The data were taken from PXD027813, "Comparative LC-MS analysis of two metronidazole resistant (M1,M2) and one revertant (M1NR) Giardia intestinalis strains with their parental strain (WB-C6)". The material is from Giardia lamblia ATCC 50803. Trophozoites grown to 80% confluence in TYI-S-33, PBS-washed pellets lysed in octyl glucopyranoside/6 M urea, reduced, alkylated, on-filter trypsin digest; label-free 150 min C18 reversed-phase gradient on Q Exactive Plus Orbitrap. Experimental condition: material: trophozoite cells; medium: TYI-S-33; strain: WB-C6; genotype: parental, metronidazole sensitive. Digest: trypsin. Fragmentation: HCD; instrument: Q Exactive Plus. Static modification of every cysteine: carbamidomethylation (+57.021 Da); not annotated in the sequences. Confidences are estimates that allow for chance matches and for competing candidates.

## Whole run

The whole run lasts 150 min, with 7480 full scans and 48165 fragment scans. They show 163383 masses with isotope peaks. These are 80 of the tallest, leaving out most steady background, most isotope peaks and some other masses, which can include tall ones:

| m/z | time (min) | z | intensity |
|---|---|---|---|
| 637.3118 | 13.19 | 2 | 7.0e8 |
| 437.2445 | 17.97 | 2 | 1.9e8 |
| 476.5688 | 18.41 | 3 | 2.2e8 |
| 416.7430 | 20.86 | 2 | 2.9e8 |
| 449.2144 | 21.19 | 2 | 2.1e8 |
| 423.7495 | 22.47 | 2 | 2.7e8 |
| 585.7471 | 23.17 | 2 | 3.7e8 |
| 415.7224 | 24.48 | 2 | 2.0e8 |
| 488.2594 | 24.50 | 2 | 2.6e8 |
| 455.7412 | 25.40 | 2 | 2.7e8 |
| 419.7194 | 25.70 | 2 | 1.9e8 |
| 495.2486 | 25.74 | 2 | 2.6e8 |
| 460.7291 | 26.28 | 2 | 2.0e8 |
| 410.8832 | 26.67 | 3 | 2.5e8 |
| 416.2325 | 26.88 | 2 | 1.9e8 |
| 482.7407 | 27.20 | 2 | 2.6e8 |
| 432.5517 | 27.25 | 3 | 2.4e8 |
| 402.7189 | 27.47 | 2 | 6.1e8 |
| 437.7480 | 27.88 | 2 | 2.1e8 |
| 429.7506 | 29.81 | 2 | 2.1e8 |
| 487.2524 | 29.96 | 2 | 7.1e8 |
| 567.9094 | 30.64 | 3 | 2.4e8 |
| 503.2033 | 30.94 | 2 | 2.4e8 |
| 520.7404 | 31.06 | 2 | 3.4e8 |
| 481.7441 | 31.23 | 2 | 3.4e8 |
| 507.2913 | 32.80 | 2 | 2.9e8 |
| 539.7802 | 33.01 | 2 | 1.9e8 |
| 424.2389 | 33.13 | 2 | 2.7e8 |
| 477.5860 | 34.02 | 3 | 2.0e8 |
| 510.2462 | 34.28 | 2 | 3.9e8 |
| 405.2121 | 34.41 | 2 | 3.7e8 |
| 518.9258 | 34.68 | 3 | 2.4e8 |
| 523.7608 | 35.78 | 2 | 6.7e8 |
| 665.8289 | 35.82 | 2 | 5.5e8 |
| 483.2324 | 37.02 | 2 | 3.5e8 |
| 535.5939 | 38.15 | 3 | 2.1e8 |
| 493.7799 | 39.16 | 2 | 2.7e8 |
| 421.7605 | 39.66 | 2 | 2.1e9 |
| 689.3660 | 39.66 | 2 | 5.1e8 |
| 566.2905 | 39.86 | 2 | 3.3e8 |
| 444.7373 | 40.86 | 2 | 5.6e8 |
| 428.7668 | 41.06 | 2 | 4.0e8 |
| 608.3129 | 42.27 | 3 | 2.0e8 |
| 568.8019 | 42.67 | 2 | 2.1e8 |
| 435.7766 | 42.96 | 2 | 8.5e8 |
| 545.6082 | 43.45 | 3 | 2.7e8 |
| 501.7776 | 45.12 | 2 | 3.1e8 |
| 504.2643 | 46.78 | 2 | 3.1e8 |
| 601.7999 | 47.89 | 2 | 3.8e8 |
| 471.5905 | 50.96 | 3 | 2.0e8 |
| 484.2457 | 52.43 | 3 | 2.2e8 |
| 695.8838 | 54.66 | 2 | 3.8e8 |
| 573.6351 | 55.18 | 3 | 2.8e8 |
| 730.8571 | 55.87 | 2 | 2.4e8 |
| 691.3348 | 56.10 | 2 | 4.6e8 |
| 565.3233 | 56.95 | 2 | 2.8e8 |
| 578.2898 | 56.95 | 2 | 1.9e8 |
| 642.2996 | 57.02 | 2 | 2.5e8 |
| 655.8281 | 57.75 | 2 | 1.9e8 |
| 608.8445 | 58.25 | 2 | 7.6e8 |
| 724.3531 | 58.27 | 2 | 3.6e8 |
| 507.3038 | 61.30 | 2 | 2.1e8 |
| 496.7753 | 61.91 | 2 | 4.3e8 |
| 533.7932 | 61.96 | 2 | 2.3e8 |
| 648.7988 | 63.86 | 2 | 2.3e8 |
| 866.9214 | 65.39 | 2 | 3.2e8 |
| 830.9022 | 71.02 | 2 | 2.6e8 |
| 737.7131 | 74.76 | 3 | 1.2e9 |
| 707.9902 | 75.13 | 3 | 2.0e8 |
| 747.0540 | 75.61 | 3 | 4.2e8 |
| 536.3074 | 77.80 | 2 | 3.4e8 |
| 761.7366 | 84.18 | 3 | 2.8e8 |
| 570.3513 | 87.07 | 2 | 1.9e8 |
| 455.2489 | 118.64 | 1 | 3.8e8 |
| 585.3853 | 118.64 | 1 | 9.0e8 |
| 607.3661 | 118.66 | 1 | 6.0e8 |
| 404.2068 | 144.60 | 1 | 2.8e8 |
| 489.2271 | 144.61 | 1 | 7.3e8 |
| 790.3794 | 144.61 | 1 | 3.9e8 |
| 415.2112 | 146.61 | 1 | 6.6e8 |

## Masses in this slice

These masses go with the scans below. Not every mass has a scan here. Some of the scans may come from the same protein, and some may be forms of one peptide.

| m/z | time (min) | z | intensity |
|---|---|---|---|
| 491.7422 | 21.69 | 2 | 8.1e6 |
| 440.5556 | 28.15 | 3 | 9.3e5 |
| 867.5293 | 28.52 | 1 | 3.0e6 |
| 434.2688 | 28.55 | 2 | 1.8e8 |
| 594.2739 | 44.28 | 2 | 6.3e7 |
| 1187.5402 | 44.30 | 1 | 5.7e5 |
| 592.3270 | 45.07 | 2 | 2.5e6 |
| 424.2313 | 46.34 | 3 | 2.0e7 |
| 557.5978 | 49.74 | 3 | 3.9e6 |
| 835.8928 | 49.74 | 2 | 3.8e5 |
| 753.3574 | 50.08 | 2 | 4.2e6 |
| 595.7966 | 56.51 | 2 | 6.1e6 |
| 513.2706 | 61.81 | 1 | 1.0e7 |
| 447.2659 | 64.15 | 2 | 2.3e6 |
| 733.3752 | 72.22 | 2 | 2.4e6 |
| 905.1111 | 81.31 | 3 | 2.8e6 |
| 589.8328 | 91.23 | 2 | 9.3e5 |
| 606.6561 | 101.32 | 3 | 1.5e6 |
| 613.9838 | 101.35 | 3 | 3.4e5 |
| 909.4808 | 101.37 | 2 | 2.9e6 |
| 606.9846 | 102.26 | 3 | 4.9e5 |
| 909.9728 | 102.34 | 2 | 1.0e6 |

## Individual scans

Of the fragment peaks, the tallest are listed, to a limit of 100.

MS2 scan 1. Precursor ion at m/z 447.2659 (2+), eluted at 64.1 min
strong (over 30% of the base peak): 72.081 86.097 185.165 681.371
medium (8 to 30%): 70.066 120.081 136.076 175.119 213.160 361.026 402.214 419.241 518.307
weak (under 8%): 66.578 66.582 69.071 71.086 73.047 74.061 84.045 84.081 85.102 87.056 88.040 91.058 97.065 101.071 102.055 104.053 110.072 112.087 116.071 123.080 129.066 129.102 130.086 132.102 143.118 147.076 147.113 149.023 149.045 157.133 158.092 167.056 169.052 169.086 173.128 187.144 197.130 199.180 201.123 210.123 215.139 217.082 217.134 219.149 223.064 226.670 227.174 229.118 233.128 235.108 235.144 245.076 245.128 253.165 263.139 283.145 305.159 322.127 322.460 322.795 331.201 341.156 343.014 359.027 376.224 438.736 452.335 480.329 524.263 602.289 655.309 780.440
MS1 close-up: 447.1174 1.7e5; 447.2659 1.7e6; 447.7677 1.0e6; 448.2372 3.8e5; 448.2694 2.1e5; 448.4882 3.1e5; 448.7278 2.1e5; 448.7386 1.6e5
Peak labels: y1 +R 175.12, y3 +PF 419.24, y4 +V 518.31, y5 +Y 681.37, y6 +V 780.44, b2 +LV 213.16, b3 +Y 376.22, y1-NH3 158.09, y2-NH3 305.16, y3-NH3 402.21, a2 185.17, int(VP) 197.13, int(PF-CO) 217.13, int(VY-CO) 235.14, int(PF) 245.13, int(VY) 263.14, imm(P) 70.07, imm(V) 72.08, imm(L/I) 86.10, imm(R-NH3) 112.09, imm(F) 120.08, imm(Y) 136.08
Best hit: LVYVPFR
Confidence in the match: 95%

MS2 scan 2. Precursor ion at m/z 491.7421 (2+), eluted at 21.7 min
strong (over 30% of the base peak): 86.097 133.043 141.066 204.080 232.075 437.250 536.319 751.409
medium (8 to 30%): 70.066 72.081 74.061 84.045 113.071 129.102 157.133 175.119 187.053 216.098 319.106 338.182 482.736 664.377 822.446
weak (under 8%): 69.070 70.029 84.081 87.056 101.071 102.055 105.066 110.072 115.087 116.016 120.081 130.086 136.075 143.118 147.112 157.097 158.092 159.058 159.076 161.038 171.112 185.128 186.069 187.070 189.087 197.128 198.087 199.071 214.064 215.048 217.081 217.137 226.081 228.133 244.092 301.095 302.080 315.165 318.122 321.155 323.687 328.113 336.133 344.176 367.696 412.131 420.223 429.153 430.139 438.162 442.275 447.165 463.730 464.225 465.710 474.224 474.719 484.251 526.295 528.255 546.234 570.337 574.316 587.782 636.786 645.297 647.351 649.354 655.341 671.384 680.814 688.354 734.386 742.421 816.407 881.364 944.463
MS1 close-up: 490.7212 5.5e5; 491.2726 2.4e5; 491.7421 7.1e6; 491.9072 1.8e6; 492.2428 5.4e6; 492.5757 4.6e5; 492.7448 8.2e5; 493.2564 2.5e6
Peak labels: y1 +R 175.12, y2 +Y 338.18, y3 +V 437.25, y4 +V 536.32, y5 +Q 664.38, y6 +S 751.41, y7 +A 822.45, b2 +CA 232.08, b3 +S 319.11, b4 +Q 447.17, b5 +V 546.23, b6 +V 645.30, y1-NH3 158.09, y2-NH3 321.16, y3-NH3 420.22, y5-NH3 647.35, y6-NH3 734.39, y6-NH3(2+) 367.70, b2-H2O 214.06, b3-H2O 301.10, b4-H2O 429.15, b4-NH3 430.14, a1 133.04, a2 204.08, prec-H2O(2+) 482.74, int(AS-H2O) 141.07, int(AS) 159.08, int(SQ-H2O) 198.09, int(SQ) 216.10, int(QV) 228.13, int(SQV) 315.17, imm(V) 72.08, imm(Q-NH3) 84.05, imm(Q) 101.07, imm(Y) 136.08
Best hit: CASQVVYR
Confidence in the match: 99%

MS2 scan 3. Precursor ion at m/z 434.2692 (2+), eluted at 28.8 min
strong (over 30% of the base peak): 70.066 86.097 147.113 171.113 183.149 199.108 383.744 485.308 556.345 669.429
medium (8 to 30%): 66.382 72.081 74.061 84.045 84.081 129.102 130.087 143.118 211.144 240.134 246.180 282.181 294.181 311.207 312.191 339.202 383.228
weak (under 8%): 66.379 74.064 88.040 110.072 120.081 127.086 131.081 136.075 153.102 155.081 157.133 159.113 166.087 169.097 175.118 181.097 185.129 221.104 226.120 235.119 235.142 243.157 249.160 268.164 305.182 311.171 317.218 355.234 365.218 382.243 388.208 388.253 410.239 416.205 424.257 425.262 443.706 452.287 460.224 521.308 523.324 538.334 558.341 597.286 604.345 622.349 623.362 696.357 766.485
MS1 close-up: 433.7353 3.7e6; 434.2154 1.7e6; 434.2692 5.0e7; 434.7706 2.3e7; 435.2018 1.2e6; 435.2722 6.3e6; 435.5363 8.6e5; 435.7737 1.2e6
Peak labels: y1 +K 147.11, y2 +V 246.18, y3 +A 317.22, y4 +A 388.25, y5 +P 485.31, y5(2+) 243.16, y6 +A 556.35, y7 +L 669.43, y8 +P 766.49, y8(2+) 383.74, b2 +TP 199.11, b3 +L 312.19, b4 +A 383.23, b7 +PAA 622.35, y1-H2O 129.10, y1-NH3 130.09, b2-H2O 181.10, b3-H2O 294.18, b4-H2O 365.22, b7-H2O 604.35, a1 74.06, a2 171.11, a4 355.23, prec-H2O(2+) 425.26, int(LA-CO) 157.13, int(AP) 169.10, int(PL-CO) 183.15, int(LA) 185.13, int(PL) 211.14, int(APA) 240.13, int(PLA) 282.18, int(APAA) 311.17, int(PAAV) 339.20, int(PLAPAA) 521.31, imm(P) 70.07, imm(V) 72.08, imm(K-NH3) 84.08, imm(L/I) 86.10
Best hit: TPLAPAAVK
Confidence in the match: 99%

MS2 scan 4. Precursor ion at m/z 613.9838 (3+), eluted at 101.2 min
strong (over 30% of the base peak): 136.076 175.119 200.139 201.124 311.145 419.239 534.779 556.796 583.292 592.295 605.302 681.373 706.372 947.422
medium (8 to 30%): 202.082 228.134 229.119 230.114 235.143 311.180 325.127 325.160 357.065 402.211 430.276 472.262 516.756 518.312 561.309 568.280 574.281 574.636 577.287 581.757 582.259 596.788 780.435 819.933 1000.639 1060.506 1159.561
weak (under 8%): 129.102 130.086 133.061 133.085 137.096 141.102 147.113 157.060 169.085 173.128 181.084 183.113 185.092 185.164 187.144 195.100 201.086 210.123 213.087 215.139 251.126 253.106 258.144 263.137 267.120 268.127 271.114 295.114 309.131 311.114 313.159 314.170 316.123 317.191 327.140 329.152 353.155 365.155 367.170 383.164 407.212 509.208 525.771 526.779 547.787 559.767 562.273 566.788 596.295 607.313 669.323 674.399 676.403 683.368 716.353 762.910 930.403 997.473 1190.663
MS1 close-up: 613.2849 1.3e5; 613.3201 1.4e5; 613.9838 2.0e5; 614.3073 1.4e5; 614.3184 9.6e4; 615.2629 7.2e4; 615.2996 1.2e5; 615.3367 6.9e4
Relative to scan 1, the neutral mass is about 946.41 Da heavier. The peaks in common include that scan's y1, y3, y4, y5 and y6. Moved by the same mass: that scan's b2 to 1159.56 (b11 here).
Peak labels: y1 +R 175.12, y3 +PF 419.24, y3(2+) 210.12, y4 +V 518.31, y5 +Y 681.37, y6 +V 780.44, y12(2+) 706.37, y13(2+) +L 762.91, y14(2+) +N 819.93, b2 +SN 202.08, b3 +N 316.12, b9 947.42, b10 +L 1060.51, b11 +V 1159.56, y3-NH3 402.21, b9-NH3 930.40, imm(Y) 136.08
Best hit: SNNLPNGLDLVYVPFR + a sodium ion in place of a proton (+21.982 Da) (site open)
Confidence in the match: 90%

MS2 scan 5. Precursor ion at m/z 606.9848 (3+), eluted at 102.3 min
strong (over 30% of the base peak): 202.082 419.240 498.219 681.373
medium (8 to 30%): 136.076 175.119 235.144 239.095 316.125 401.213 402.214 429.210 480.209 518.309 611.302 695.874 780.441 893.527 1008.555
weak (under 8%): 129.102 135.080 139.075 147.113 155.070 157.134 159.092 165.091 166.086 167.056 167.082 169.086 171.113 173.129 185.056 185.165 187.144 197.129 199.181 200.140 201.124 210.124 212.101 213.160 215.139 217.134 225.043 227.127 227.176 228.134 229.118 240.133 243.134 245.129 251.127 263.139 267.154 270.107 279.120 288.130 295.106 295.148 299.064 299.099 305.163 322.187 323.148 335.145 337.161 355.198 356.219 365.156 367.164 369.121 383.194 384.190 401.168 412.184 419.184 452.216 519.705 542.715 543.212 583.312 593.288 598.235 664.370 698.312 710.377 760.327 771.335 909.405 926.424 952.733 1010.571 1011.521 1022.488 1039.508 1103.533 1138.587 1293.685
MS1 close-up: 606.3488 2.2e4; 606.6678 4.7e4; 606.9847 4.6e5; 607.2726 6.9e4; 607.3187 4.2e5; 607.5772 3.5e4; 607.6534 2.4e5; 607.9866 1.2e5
Relative to scan 4, the neutral mass is about 21.00 Da lighter. Recurring here: that scan's b2, b3, y1, y3, y3(2+), y4, y5 and y6. Shifted by that mass, divided by the ion's charge: that scan's b9 to 926.42, b10 to 1039.51, y12(2+) to 695.87.
Peak labels: y1 +R 175.12, y2 +F 322.19, y3 +P 419.24, y3(2+) 210.12, y4 +V 518.31, y5 +Y 681.37, y6 +V 780.44, y7 +L 893.53, y8 +D 1008.56, y11 +N[+0.9840]GL 1293.69, y12(2+) +P 695.87, b2 +SN 202.08, b3 +N 316.13, b4 +L 429.21, b7 +PN[+0.9840]G 698.31, b9 +LD 926.42, b10 +L 1039.51, y2-NH3 305.16, y3-NH3 402.21, b2-NH3 185.06, b3-NH3 299.10, b4-NH3 412.18, b10-NH3 1022.49, a3 288.13, a4 401.21, int(GL) 171.11, int(LV-CO) 185.17, int(VP) 197.13, int(NL-CO) 200.14, int(LD-CO) 201.12, int(LV) 213.16, int(PF-CO) 217.13, int(NL) 228.13, int(LD) 229.12, int(VY-CO) 235.14, int(PF) 245.13, int(VY) 263.14, int(PN[+0.9840]G) 270.11, int(LPN[+0.9840]G) 383.19, int(N[+0.9840]GLD) 401.17, int(PN[+0.9840]GLD) 498.22, int(PN[+0.9840]GLDL) 611.30, imm(Y) 136.08
Best hit: SNNLPN[+0.9840]GLDLVYVPFR
Confidence in the match: 98%

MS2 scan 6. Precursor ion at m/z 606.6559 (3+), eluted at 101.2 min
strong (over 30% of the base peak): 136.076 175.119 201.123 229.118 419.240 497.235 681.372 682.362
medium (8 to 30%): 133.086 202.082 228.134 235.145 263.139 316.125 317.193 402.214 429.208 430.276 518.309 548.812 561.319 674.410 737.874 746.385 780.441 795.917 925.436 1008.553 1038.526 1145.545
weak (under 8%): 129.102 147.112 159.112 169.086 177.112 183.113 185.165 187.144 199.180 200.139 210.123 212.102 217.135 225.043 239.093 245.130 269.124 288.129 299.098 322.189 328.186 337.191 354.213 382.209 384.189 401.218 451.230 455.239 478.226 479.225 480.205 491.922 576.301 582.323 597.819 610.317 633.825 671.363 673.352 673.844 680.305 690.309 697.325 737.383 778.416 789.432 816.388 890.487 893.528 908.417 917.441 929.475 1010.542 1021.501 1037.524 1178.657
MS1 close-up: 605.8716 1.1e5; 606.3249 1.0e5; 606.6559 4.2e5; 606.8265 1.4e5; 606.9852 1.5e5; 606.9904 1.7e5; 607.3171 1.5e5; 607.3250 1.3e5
Against scan 5, this peptide measures about 0.99 Da lighter. Recurring here: scan 5's y2, y3, y3(2+), y4, y5, y6, y7 and y8. Shifted by that mass: scan 5's b7 to 697.33, b9 to 925.44, b10 to 1038.53.
Peak labels: y1 +R 175.12, y2 +F 322.19, y3 +P 419.24, y3(2+) 210.12, y4 +V 518.31, y5 +Y 681.37, y6 +V 780.44, y7 +L 893.53, y8 +D 1008.55, y9(2+) +L 561.32, y10 +G 1178.66, b2 +SN 202.08, b3 +N 316.13, b4 +L 429.21, b7 +PNG 697.33, b9 +LD 925.44, b10 +L 1038.53, y3-NH3 402.21, y6-NH3(2+) 382.21, b3-NH3 299.10, b7-NH3 680.31, b9-NH3 908.42, b10-NH3 1021.50, a3 288.13, int(NL-CO) 200.14, int(LD-CO) 201.12, int(PN) 212.10, int(PF-CO) 217.14, int(NL) 228.13, int(LD) 229.12, int(VY-CO) 235.15, int(PF) 245.13, int(VY) 263.14, int(PNG) 269.12, int(DLV) 328.19, int(PNGLD) 497.24, int(PNGLDL) 610.32, imm(Y) 136.08
Best hit: SNNLPNGLDLVYVPFR
Confidence in the match: 99%

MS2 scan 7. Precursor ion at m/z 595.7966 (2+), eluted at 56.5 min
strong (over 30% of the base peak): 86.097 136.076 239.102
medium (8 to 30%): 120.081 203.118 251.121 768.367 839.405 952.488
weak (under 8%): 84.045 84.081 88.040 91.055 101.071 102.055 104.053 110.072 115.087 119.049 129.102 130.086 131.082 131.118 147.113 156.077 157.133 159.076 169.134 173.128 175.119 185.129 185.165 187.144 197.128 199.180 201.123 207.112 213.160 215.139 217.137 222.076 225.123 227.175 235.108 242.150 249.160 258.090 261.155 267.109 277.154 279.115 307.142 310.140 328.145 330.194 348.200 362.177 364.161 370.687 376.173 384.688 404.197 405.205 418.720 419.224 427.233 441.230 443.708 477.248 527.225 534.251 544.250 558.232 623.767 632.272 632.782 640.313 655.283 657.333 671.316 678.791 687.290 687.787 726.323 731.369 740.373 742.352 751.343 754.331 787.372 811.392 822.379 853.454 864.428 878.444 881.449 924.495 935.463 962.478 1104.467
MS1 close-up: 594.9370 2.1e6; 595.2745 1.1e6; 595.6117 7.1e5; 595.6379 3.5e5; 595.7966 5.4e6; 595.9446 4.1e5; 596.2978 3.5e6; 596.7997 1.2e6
Peak labels: y2 +YG 239.10, y3 +A 310.14, b3 +IPH 348.20, b4 +E 477.25, b5 +Y 640.31, b6 +Q 768.37, b6(2+) 384.69, b7 +L 881.45, b7(2+) 441.23, b8 +A 952.49, y5-NH3 534.25, b3-H2O 330.19, b6-NH3 751.34, b6-NH3(2+) 376.17, b7-NH3 864.43, b8-NH3 935.46, a6 740.37, a7 853.45, a8 924.50, int(LA-CO) 157.13, int(LA) 185.13, int(AY-CO) 207.11, int(AY) 235.11, int(QL) 242.15, int(HE) 267.11, int(PHE) 364.16, int(PHEY) 527.23, int(HEYQ) 558.23, int(PHEYQ) 655.28, imm(E-H2O) 84.05, imm(L/I) 86.10, imm(Q) 101.07, imm(E) 102.06, imm(H) 110.07, imm(Y) 136.08
Best hit: IPHEYQLAYG
Confidence in the match: 99%

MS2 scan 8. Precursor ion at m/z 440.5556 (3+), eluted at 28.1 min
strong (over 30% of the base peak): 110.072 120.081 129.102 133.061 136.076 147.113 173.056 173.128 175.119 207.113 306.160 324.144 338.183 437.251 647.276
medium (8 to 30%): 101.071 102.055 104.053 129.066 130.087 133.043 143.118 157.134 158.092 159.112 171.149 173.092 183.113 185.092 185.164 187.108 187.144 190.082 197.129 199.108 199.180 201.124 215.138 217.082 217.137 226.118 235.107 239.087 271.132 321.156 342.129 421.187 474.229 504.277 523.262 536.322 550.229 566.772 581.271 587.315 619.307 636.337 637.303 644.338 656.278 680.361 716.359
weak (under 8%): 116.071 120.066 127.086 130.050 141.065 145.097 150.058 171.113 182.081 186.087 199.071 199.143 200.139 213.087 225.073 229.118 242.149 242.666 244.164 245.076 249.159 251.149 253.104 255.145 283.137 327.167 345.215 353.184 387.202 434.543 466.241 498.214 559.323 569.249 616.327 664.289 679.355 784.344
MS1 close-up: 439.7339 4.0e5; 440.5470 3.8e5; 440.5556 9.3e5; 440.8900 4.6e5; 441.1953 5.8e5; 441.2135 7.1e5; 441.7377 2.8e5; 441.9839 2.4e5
Compared with scan 2, the neutral mass is about 337.18 Da heavier. The peaks in common include scan 2's y1, y3 and y4. Moved by the same mass: scan 2's b2 to 569.25 (b5 here), b3 to 656.28 (b6 here), b4 to 784.34 (b7 here).
Peak labels: y1 +R 175.12, y3 +VY 437.25, y4 +V 536.32, b2 +SL 201.12, b3 +H 338.18, b4 +C 498.21, b5 +A 569.25, b6 +S 656.28, b7 +Q 784.34, y1-NH3 158.09, y2-NH3 321.16, b2-H2O 183.11, a2 173.13, imm(Q) 101.07, imm(H) 110.07, imm(C(cam)) 133.04, imm(Y) 136.08
Best hit: SLHCASQVVYR
Confidence in the match: 99%

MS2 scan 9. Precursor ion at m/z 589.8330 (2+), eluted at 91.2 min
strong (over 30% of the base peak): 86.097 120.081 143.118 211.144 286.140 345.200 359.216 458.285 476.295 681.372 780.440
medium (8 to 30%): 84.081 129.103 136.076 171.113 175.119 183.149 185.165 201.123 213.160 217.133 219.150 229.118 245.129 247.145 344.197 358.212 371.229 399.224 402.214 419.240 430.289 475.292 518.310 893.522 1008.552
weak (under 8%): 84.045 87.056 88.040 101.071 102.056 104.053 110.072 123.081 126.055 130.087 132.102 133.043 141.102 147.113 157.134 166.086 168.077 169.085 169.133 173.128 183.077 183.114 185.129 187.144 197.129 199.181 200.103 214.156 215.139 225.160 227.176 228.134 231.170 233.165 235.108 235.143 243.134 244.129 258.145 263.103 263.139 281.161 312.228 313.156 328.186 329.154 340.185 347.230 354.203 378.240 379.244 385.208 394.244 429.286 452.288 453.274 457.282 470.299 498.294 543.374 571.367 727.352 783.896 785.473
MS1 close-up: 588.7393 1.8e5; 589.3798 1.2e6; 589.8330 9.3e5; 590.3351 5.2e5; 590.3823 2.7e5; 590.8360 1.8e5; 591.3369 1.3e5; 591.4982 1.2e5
Against scan 1, this peptide measures about 285.13 Da heavier. The peaks in common include that scan's y1, y3, y4, y5 and y6. Shifted by that mass: that scan's b2 to 498.29 (b5 here).
Peak labels: y1 +R 175.12, y3 +PF 419.24, y4 +V 518.31, y5 +Y 681.37, y6 +V 780.44, y7 +L 893.52, y8 +D 1008.55, b2 +GL 171.11, b3 +D 286.14, b4 +L 399.22, b5 +V 498.29, y3-NH3 402.21, a2 143.12, a3 258.15, a4 371.23, a5 470.30, int(VP-CO) 169.13, int(LV-CO) 185.17, int(VP) 197.13, int(LD-CO) 201.12, int(LV) 213.16, int(PF-CO) 217.13, int(LD) 229.12, int(VY-CO) 235.14, int(PF) 245.13, int(VY) 263.14, int(DLV) 328.19, int(VPF) 344.20, int(LVYV) 475.29, imm(L/I) 86.10, imm(D) 88.04, imm(F) 120.08, imm(Y) 136.08
Best hit: GLDLVYVPFR
Confidence in the match: 99%

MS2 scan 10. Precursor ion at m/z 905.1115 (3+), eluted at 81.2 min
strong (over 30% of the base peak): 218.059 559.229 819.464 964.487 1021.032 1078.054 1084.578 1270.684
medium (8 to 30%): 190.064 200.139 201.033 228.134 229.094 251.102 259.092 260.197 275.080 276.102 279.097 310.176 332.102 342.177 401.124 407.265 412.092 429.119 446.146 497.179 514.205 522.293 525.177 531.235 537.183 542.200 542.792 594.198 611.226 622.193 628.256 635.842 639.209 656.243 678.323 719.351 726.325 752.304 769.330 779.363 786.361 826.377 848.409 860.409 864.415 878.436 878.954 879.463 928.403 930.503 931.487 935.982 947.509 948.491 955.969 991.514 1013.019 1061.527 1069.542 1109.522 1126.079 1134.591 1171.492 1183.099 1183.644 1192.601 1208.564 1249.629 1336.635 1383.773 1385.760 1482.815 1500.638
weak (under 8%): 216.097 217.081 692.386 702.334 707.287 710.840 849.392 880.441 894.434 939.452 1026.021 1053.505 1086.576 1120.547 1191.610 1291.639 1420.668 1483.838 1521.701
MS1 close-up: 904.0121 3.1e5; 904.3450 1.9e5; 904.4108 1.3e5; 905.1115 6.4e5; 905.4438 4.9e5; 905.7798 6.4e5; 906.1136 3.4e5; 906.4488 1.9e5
Peak labels: y2 +IK 260.20, y3 +F 407.27, y4 +D 522.29, y7 +PTV 819.46, y8 +Q 947.51, y9 +H 1084.58, y9(2+) 542.79, y10 +V 1183.64, y11 +S 1270.68, y11(2+) 635.84, y12 +L 1383.77, y12(2+) 692.39, y13 +V 1482.82, y15(2+) +NC 878.95, y16(2+) +N 935.98, y17(2+) +G 964.49, y18(2+) +L 1021.03, y19(2+) +N 1078.05, y20(2+) +L 1134.59, y21(2+) +N 1191.61, b2 +GC 218.06, b3 +N 332.10, b4 +N 446.15, b5 +L 559.23, b7 +NL 786.36, y8-NH3 930.50, y17-NH3(2+) 955.97, y19-NH3(2+) 1069.54, y20-NH3(2+) 1126.08, y21-NH3(2+) 1183.10, b4-NH3 429.12, b5-NH3 542.20, b6-NH3 656.24, b7-NH3 769.33, a2 190.06, a5 531.24, int(NL-CO) 200.14, int(NL) 228.13, int(NN) 229.09, int(CN) 275.08, int(NNL) 342.18, y15(2+)+i 879.46
Best hit: GCNNLNLGNNCVLSVHQPTVDFIK
Confidence in the match: 99%

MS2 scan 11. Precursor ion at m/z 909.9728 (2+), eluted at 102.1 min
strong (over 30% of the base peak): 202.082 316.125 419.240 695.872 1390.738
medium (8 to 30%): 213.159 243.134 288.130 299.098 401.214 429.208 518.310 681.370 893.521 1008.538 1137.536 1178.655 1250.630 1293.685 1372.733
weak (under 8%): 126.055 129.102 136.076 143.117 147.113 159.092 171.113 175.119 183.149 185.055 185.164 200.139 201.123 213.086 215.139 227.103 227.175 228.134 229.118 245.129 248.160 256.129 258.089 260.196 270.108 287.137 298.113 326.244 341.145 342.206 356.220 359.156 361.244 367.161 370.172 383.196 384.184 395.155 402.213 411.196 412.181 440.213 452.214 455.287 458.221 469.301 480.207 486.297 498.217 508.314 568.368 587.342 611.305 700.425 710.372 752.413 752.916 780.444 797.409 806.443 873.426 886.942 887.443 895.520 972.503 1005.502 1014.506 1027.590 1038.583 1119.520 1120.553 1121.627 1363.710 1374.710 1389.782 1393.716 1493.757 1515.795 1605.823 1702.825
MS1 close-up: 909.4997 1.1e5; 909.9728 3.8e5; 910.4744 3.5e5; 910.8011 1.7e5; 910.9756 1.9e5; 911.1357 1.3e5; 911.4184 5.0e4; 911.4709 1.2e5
The same neutral mass as scan 5, in a different charge state and at about the same time. Recurring here: scan 5's y1, y3, y4, y5, y6, y7, y11 and y12(2+).
Peak labels: y1 +R 175.12, y3 +PF 419.24, y4 +V 518.31, y5 +Y 681.37, y6 +V 780.44, y7 +L 893.52, y9 +LD 1121.63, y10 +G 1178.66, y11 +N[+0.9840] 1293.69, y12 +P 1390.74, y12(2+) 695.87, y13(2+) +L 752.41, b2 +SN 202.08, b3 +N 316.13, b4 +L 429.21, y3-NH3 402.21, y12-H2O 1372.73, b2-NH3 185.06, b3-H2O 298.11, b3-NH3 299.10, b4-H2O 411.20, b4-NH3 412.18, b11-H2O 1120.55, a3 288.13, a4 401.21, int(GL-CO) 143.12, int(GL) 171.11, int(LV-CO) 185.16, int(NL-CO) 200.14, int(LD-CO) 201.12, int(PN[+0.9840]) 213.09, int(LV) 213.16, int(NL) 228.13, int(LD) 229.12, int(PF) 245.13, int(PN[+0.9840]G) 270.11, int(LPN[+0.9840]G) 383.20, int(NLPN[+0.9840]) 440.21, int(PN[+0.9840]GLD) 498.22, int(PN[+0.9840]GLDL) 611.31, imm(Y) 136.08, y13(2+)+i 752.92
Best hit: SNNLPN[+0.9840]GLDLVYVPFR
Confidence in the match: 99%

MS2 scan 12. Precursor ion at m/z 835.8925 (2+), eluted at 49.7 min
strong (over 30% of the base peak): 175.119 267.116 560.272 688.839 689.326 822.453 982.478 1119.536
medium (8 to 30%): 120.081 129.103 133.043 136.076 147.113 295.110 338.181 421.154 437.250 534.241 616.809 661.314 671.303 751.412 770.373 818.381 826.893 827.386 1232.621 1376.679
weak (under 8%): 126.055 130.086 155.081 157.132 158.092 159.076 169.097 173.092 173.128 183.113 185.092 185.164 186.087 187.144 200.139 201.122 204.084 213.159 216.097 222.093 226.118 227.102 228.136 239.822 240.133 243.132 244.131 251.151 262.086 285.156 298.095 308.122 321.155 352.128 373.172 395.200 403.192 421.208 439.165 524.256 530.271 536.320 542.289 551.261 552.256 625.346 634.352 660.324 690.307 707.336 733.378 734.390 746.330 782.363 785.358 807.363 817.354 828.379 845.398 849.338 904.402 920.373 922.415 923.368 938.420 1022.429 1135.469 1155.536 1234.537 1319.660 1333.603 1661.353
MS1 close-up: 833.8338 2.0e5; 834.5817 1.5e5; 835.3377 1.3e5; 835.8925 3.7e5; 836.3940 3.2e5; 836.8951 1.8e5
Relative to scan 8, this peptide measures about 351.13 Da heavier. Shared peaks include scan 8's y1, y3 and y4. Shifted by that mass: that scan's b2 to 552.26 (b5 here), b4 to 849.34 (b7 here), b5 to 920.37 (b8 here), b7 to 1135.47 (b10 here).
Peak labels: y1 +R 175.12, y2 +Y 338.18, y3 +V 437.25, y4 +V 536.32, y6 +SQ 751.41, y7 +A 822.45, y8 +C 982.48, y9 +H 1119.54, y9(2+) 560.27, y10 +L 1232.62, y10(2+) 616.81, y11 +S 1319.66, y11(2+) 660.32, y12 +G 1376.68, y12(2+) 688.84, y13(2+) +Y 770.37, b2 +MY 295.11, b3 +G 352.13, b4 +S 439.17, b5 +L 552.26, b7 +HC 849.34, b8 +A 920.37, b10 +SQ 1135.47, b11 +V 1234.54, b12 +V 1333.60, y1-NH3 158.09, y2-NH3 321.16, y6-NH3 734.39, y9-H2O(2+) 551.26, b4-H2O 421.15, b5-H2O 534.24, b6-H2O 671.30, a2 267.12, a5 524.26, prec-H2O(2+) 826.89, prec-NH3(2+) 827.39, int(AS) 159.08, int(SL-CO) 173.13, int(SL-H2O) 183.11, int(QV-CO) 200.14, int(SL) 201.12, int(SQ) 216.10, int(QV) 228.14, int(LH) 251.15, int(HC) 298.10, int(YGS) 308.12, int(YGSL) 421.21, imm(C(cam)) 133.04, imm(Y) 136.08
Best hit: MYGSLHCASQVVYR
Confidence in the match: 99%

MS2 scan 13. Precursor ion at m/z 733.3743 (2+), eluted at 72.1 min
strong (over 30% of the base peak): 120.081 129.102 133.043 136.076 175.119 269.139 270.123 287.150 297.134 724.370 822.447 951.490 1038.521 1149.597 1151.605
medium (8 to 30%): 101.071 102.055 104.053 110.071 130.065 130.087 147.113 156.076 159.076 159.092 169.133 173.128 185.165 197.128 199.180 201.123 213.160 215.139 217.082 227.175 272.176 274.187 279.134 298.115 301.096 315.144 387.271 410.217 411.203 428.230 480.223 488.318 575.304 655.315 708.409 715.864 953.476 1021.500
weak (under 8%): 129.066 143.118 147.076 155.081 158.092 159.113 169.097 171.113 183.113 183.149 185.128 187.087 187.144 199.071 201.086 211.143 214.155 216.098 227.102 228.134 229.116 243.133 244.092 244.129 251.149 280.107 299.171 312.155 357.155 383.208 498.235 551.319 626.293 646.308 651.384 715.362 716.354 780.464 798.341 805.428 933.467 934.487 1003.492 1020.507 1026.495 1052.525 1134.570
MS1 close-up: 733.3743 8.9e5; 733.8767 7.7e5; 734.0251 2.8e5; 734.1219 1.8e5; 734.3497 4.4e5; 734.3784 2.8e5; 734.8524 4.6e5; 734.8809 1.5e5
Peak labels: y1 +R 175.12, y2 +V 274.19, y3 +I 387.27, y4 +T 488.32, y5 +Y 651.38, y6 +G 708.41, y7 +N 822.45, y8 +E 951.49, y9 +S 1038.52, y10 +L 1151.61, b2 +QW 315.14, b3 +L 428.23, y1-NH3 158.09, y7-NH3 805.43, y9-H2O 1020.51, y9-NH3 1021.50, y10-NH3 1134.57, b2-H2O 297.13, b2-NH3 298.12, b3-H2O 410.22, b3-NH3 411.20, b4-NH3 498.24, b5-H2O 626.29, b7-NH3 798.34, a1 101.07, a2 287.15, prec-H2O(2+) 724.37, int(LS-CO) 173.13, int(LS-H2O) 183.11, int(IV-CO) 185.17, int(TI-CO) 187.14, int(TI-H2O) 197.13, int(SE-H2O) 199.07, int(LS) 201.12, int(IV) 213.16, int(TI) 215.14, int(EN-CO) 216.10, int(SE) 217.08, int(EN) 244.09, imm(E) 102.06, imm(Y) 136.08, imm(W) 159.09
Best hit: QWLSENGYTIVR
Confidence in the match: 99%

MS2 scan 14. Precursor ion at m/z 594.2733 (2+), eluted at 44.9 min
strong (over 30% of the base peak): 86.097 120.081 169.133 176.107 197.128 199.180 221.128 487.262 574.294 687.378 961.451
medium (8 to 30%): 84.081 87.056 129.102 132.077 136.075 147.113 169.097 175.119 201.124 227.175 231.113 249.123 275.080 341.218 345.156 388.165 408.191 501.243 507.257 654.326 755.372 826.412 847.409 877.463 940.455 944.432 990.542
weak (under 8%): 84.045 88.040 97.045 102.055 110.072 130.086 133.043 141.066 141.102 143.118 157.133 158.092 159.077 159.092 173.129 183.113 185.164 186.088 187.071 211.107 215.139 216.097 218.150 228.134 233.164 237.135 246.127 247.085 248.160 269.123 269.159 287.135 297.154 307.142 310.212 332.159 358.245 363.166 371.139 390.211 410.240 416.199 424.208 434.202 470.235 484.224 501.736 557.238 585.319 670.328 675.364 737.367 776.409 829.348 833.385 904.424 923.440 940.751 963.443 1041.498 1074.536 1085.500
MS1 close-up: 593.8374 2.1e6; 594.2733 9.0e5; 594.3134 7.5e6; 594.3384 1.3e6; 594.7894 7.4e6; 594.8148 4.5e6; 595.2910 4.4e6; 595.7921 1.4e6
Peak labels: y1 +K 147.11, y2 +C 307.14, y4 +SY 557.24, y5 +I 670.33, y6 +Y 833.39, y7 +A 904.42, y8(2+) +P 501.24, b2 +AD 187.07, y1-H2O 129.10, y1-NH3 130.09, y6-H2O(2+) 408.19, a2 159.08, imm(K-NH3) 84.08, imm(L/I) 86.10, imm(D) 88.04, imm(C(cam)) 133.04, imm(Y) 136.08
Best hit: ADPAYISYCK
Confidence in the match: 99%
Probable second peptide in the scan: FTNATFVCTK, charge 2, m/z 594.79; its peaks: y2 248.16, b2 249.12, b3 363.17, b4 434.20, y4 507.26, y5 654.33, y6 755.37, y7 826.41, y8 940.46, y9 1041.50

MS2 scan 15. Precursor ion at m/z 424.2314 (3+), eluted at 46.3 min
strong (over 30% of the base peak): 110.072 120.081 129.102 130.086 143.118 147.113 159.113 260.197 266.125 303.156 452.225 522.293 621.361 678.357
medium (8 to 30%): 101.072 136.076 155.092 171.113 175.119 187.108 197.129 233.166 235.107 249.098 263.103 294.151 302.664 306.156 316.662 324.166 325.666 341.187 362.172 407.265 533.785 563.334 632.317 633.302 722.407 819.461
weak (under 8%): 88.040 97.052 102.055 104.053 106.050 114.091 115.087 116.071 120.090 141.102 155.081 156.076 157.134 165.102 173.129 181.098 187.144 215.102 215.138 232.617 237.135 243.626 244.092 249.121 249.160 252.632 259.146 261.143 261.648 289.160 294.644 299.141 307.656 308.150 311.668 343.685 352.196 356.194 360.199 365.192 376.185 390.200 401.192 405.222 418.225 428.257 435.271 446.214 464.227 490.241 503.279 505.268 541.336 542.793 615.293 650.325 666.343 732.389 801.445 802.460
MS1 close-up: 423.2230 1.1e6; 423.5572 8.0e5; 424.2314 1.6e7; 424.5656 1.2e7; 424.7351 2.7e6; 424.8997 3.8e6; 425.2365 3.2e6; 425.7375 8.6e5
Compared with scan 10, the neutral mass is about 1442.64 Da lighter. Shared peaks include that scan's y2, y3, y4, y7 and y9(2+).
Peak labels: y1 +K 147.11, y2 +I 260.20, y3 +F 407.27, y4 +D 522.29, y4(2+) 261.65, y5 +V 621.36, y6 +T 722.41, y7 +P 819.46, y9(2+) +HQ 542.79, b2 +SV 187.11, b3 +H 324.17, b4 +Q 452.23, b6 +PT 650.33, b6(2+) 325.67, y1-H2O 129.10, y1-NH3 130.09, y4-NH3 505.27, y7-H2O 801.45, y9-H2O(2+) 533.79, b3-H2O 306.16, b6-H2O 632.32, b6-NH3 633.30, b6-H2O(2+) 316.66, a2 159.11, prec-H2O(3+) 418.23, int(VD) 215.10, int(DF-CO) 235.11, int(VH) 237.14, int(DF) 263.10, int(HQ) 266.13, int(VDF) 362.17, int(VHQ) 365.19, int(DFI) 376.19, int(HQPT) 464.23, imm(D) 88.04, imm(Q) 101.07, imm(H) 110.07, imm(F) 120.08
Best hit: SVHQPTVDFIK
Confidence in the match: 99%

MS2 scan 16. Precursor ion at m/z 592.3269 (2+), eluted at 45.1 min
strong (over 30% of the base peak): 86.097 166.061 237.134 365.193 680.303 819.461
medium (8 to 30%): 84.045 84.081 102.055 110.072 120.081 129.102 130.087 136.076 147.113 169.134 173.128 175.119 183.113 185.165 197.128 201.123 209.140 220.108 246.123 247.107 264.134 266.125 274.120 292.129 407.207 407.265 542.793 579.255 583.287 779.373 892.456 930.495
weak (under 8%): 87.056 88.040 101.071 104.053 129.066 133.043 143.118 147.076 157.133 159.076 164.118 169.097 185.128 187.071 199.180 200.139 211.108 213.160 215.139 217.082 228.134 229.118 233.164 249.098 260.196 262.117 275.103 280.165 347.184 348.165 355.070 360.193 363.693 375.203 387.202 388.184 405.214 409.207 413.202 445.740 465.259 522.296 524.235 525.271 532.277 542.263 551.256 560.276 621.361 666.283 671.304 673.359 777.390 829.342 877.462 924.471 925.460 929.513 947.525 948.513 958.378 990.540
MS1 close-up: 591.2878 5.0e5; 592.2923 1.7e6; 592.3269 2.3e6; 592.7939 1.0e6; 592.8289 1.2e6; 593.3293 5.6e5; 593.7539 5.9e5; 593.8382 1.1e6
Compared with scan 15, this peptide measures about 87.03 Da lighter. Shared peaks include that scan's y1, y2, y3, y4, y5, y7 and y9(2+). Shifted by that mass: that scan's b3 to 237.13 (b2 here), b4 to 365.19 (b3 here).
Peak labels: y1 +K 147.11, y2 +I 260.20, y3 +F 407.27, y4 +D 522.30, y5 +V 621.36, y7 +PT 819.46, y8 +Q 947.53, y9(2+) +H 542.79, b2 +VH 237.13, b3 +Q 365.19, b7 777.39, y1-H2O 129.10, y1-NH3 130.09, y8-H2O 929.51, y8-NH3 930.50, y8-H2O(2+) 465.26, b3-H2O 347.18, b3-NH3 348.17, a2 209.14, int(TV-CO) 173.13, int(TV-H2O) 183.11, int(TV) 201.12, int(HQ) 266.13, int(PTVD) 413.20, int(PTVDF) 560.28, int(PTVDFI) 673.36, imm(Q-NH3) 84.05, imm(K-NH3) 84.08, imm(L/I) 86.10, imm(D) 88.04, imm(Q) 101.07, imm(H) 110.07, imm(F) 120.08
Best hit: VHQPTVDFIK
Confidence in the match: 99%

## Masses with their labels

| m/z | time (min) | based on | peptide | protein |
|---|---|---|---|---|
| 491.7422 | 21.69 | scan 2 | CASQVVYR | Arginine deiminase (E2RU36) |
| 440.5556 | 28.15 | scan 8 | SLHCASQVVYR | Arginine deiminase (E2RU36) |
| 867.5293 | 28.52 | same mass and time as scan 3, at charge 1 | TPLAPAAVK | Arginine deiminase (E2RU36) |
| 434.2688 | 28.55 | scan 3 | TPLAPAAVK | Arginine deiminase (E2RU36) |
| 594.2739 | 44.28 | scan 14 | ADPAYISYCK | Arginine deiminase (E2RU36) |
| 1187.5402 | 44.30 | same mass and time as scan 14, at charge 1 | ADPAYISYCK | Arginine deiminase (E2RU36) |
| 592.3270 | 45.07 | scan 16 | VHQPTVDFIK | Arginine deiminase (E2RU36) |
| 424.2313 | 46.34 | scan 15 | SVHQPTVDFIK | Arginine deiminase (E2RU36) |
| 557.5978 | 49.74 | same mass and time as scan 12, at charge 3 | MYGSLHCASQVVYR | Arginine deiminase (E2RU36) |
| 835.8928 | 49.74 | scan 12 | MYGSLHCASQVVYR | Arginine deiminase (E2RU36) |
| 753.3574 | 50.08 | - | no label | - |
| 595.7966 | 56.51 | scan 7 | IPHEYQLAYG | Arginine deiminase (E2RU36) |
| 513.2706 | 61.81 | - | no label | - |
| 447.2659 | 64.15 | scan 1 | LVYVPFR | Arginine deiminase (E2RU36) |
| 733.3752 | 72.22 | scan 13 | QWLSENGYTIVR | Arginine deiminase (E2RU36) |
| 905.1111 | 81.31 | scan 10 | GCNNLNLGNNCVLSVHQPTVDFIK | Arginine deiminase (E2RU36) |
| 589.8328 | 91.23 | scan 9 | GLDLVYVPFR | Arginine deiminase (E2RU36) |
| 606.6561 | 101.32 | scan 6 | SNNLPNGLDLVYVPFR | Arginine deiminase (E2RU36) |
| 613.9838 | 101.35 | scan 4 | SNNLPNGLDLVYVPFR with a sodium ion in place of a proton (+21.982 Da) (unlocalised) | Arginine deiminase (E2RU36) |
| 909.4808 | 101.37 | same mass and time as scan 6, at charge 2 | SNNLPNGLDLVYVPFR | Arginine deiminase (E2RU36) |
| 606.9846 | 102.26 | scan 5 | SNNLPN[+0.9840]GLDLVYVPFR | Arginine deiminase (E2RU36) |
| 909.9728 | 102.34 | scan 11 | SNNLPN[+0.9840]GLDLVYVPFR | Arginine deiminase (E2RU36) |

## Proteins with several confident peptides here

- Scans 1, 2, 3, 4, 5, 6, 7, 8, 9, 10, 11, 12, 13, 14, 15 and 16: 13 peptides of Arginine deiminase (GL50803_00112103, E2RU36). These scans cover residues 343-413 and 418-440 of its 580 residues.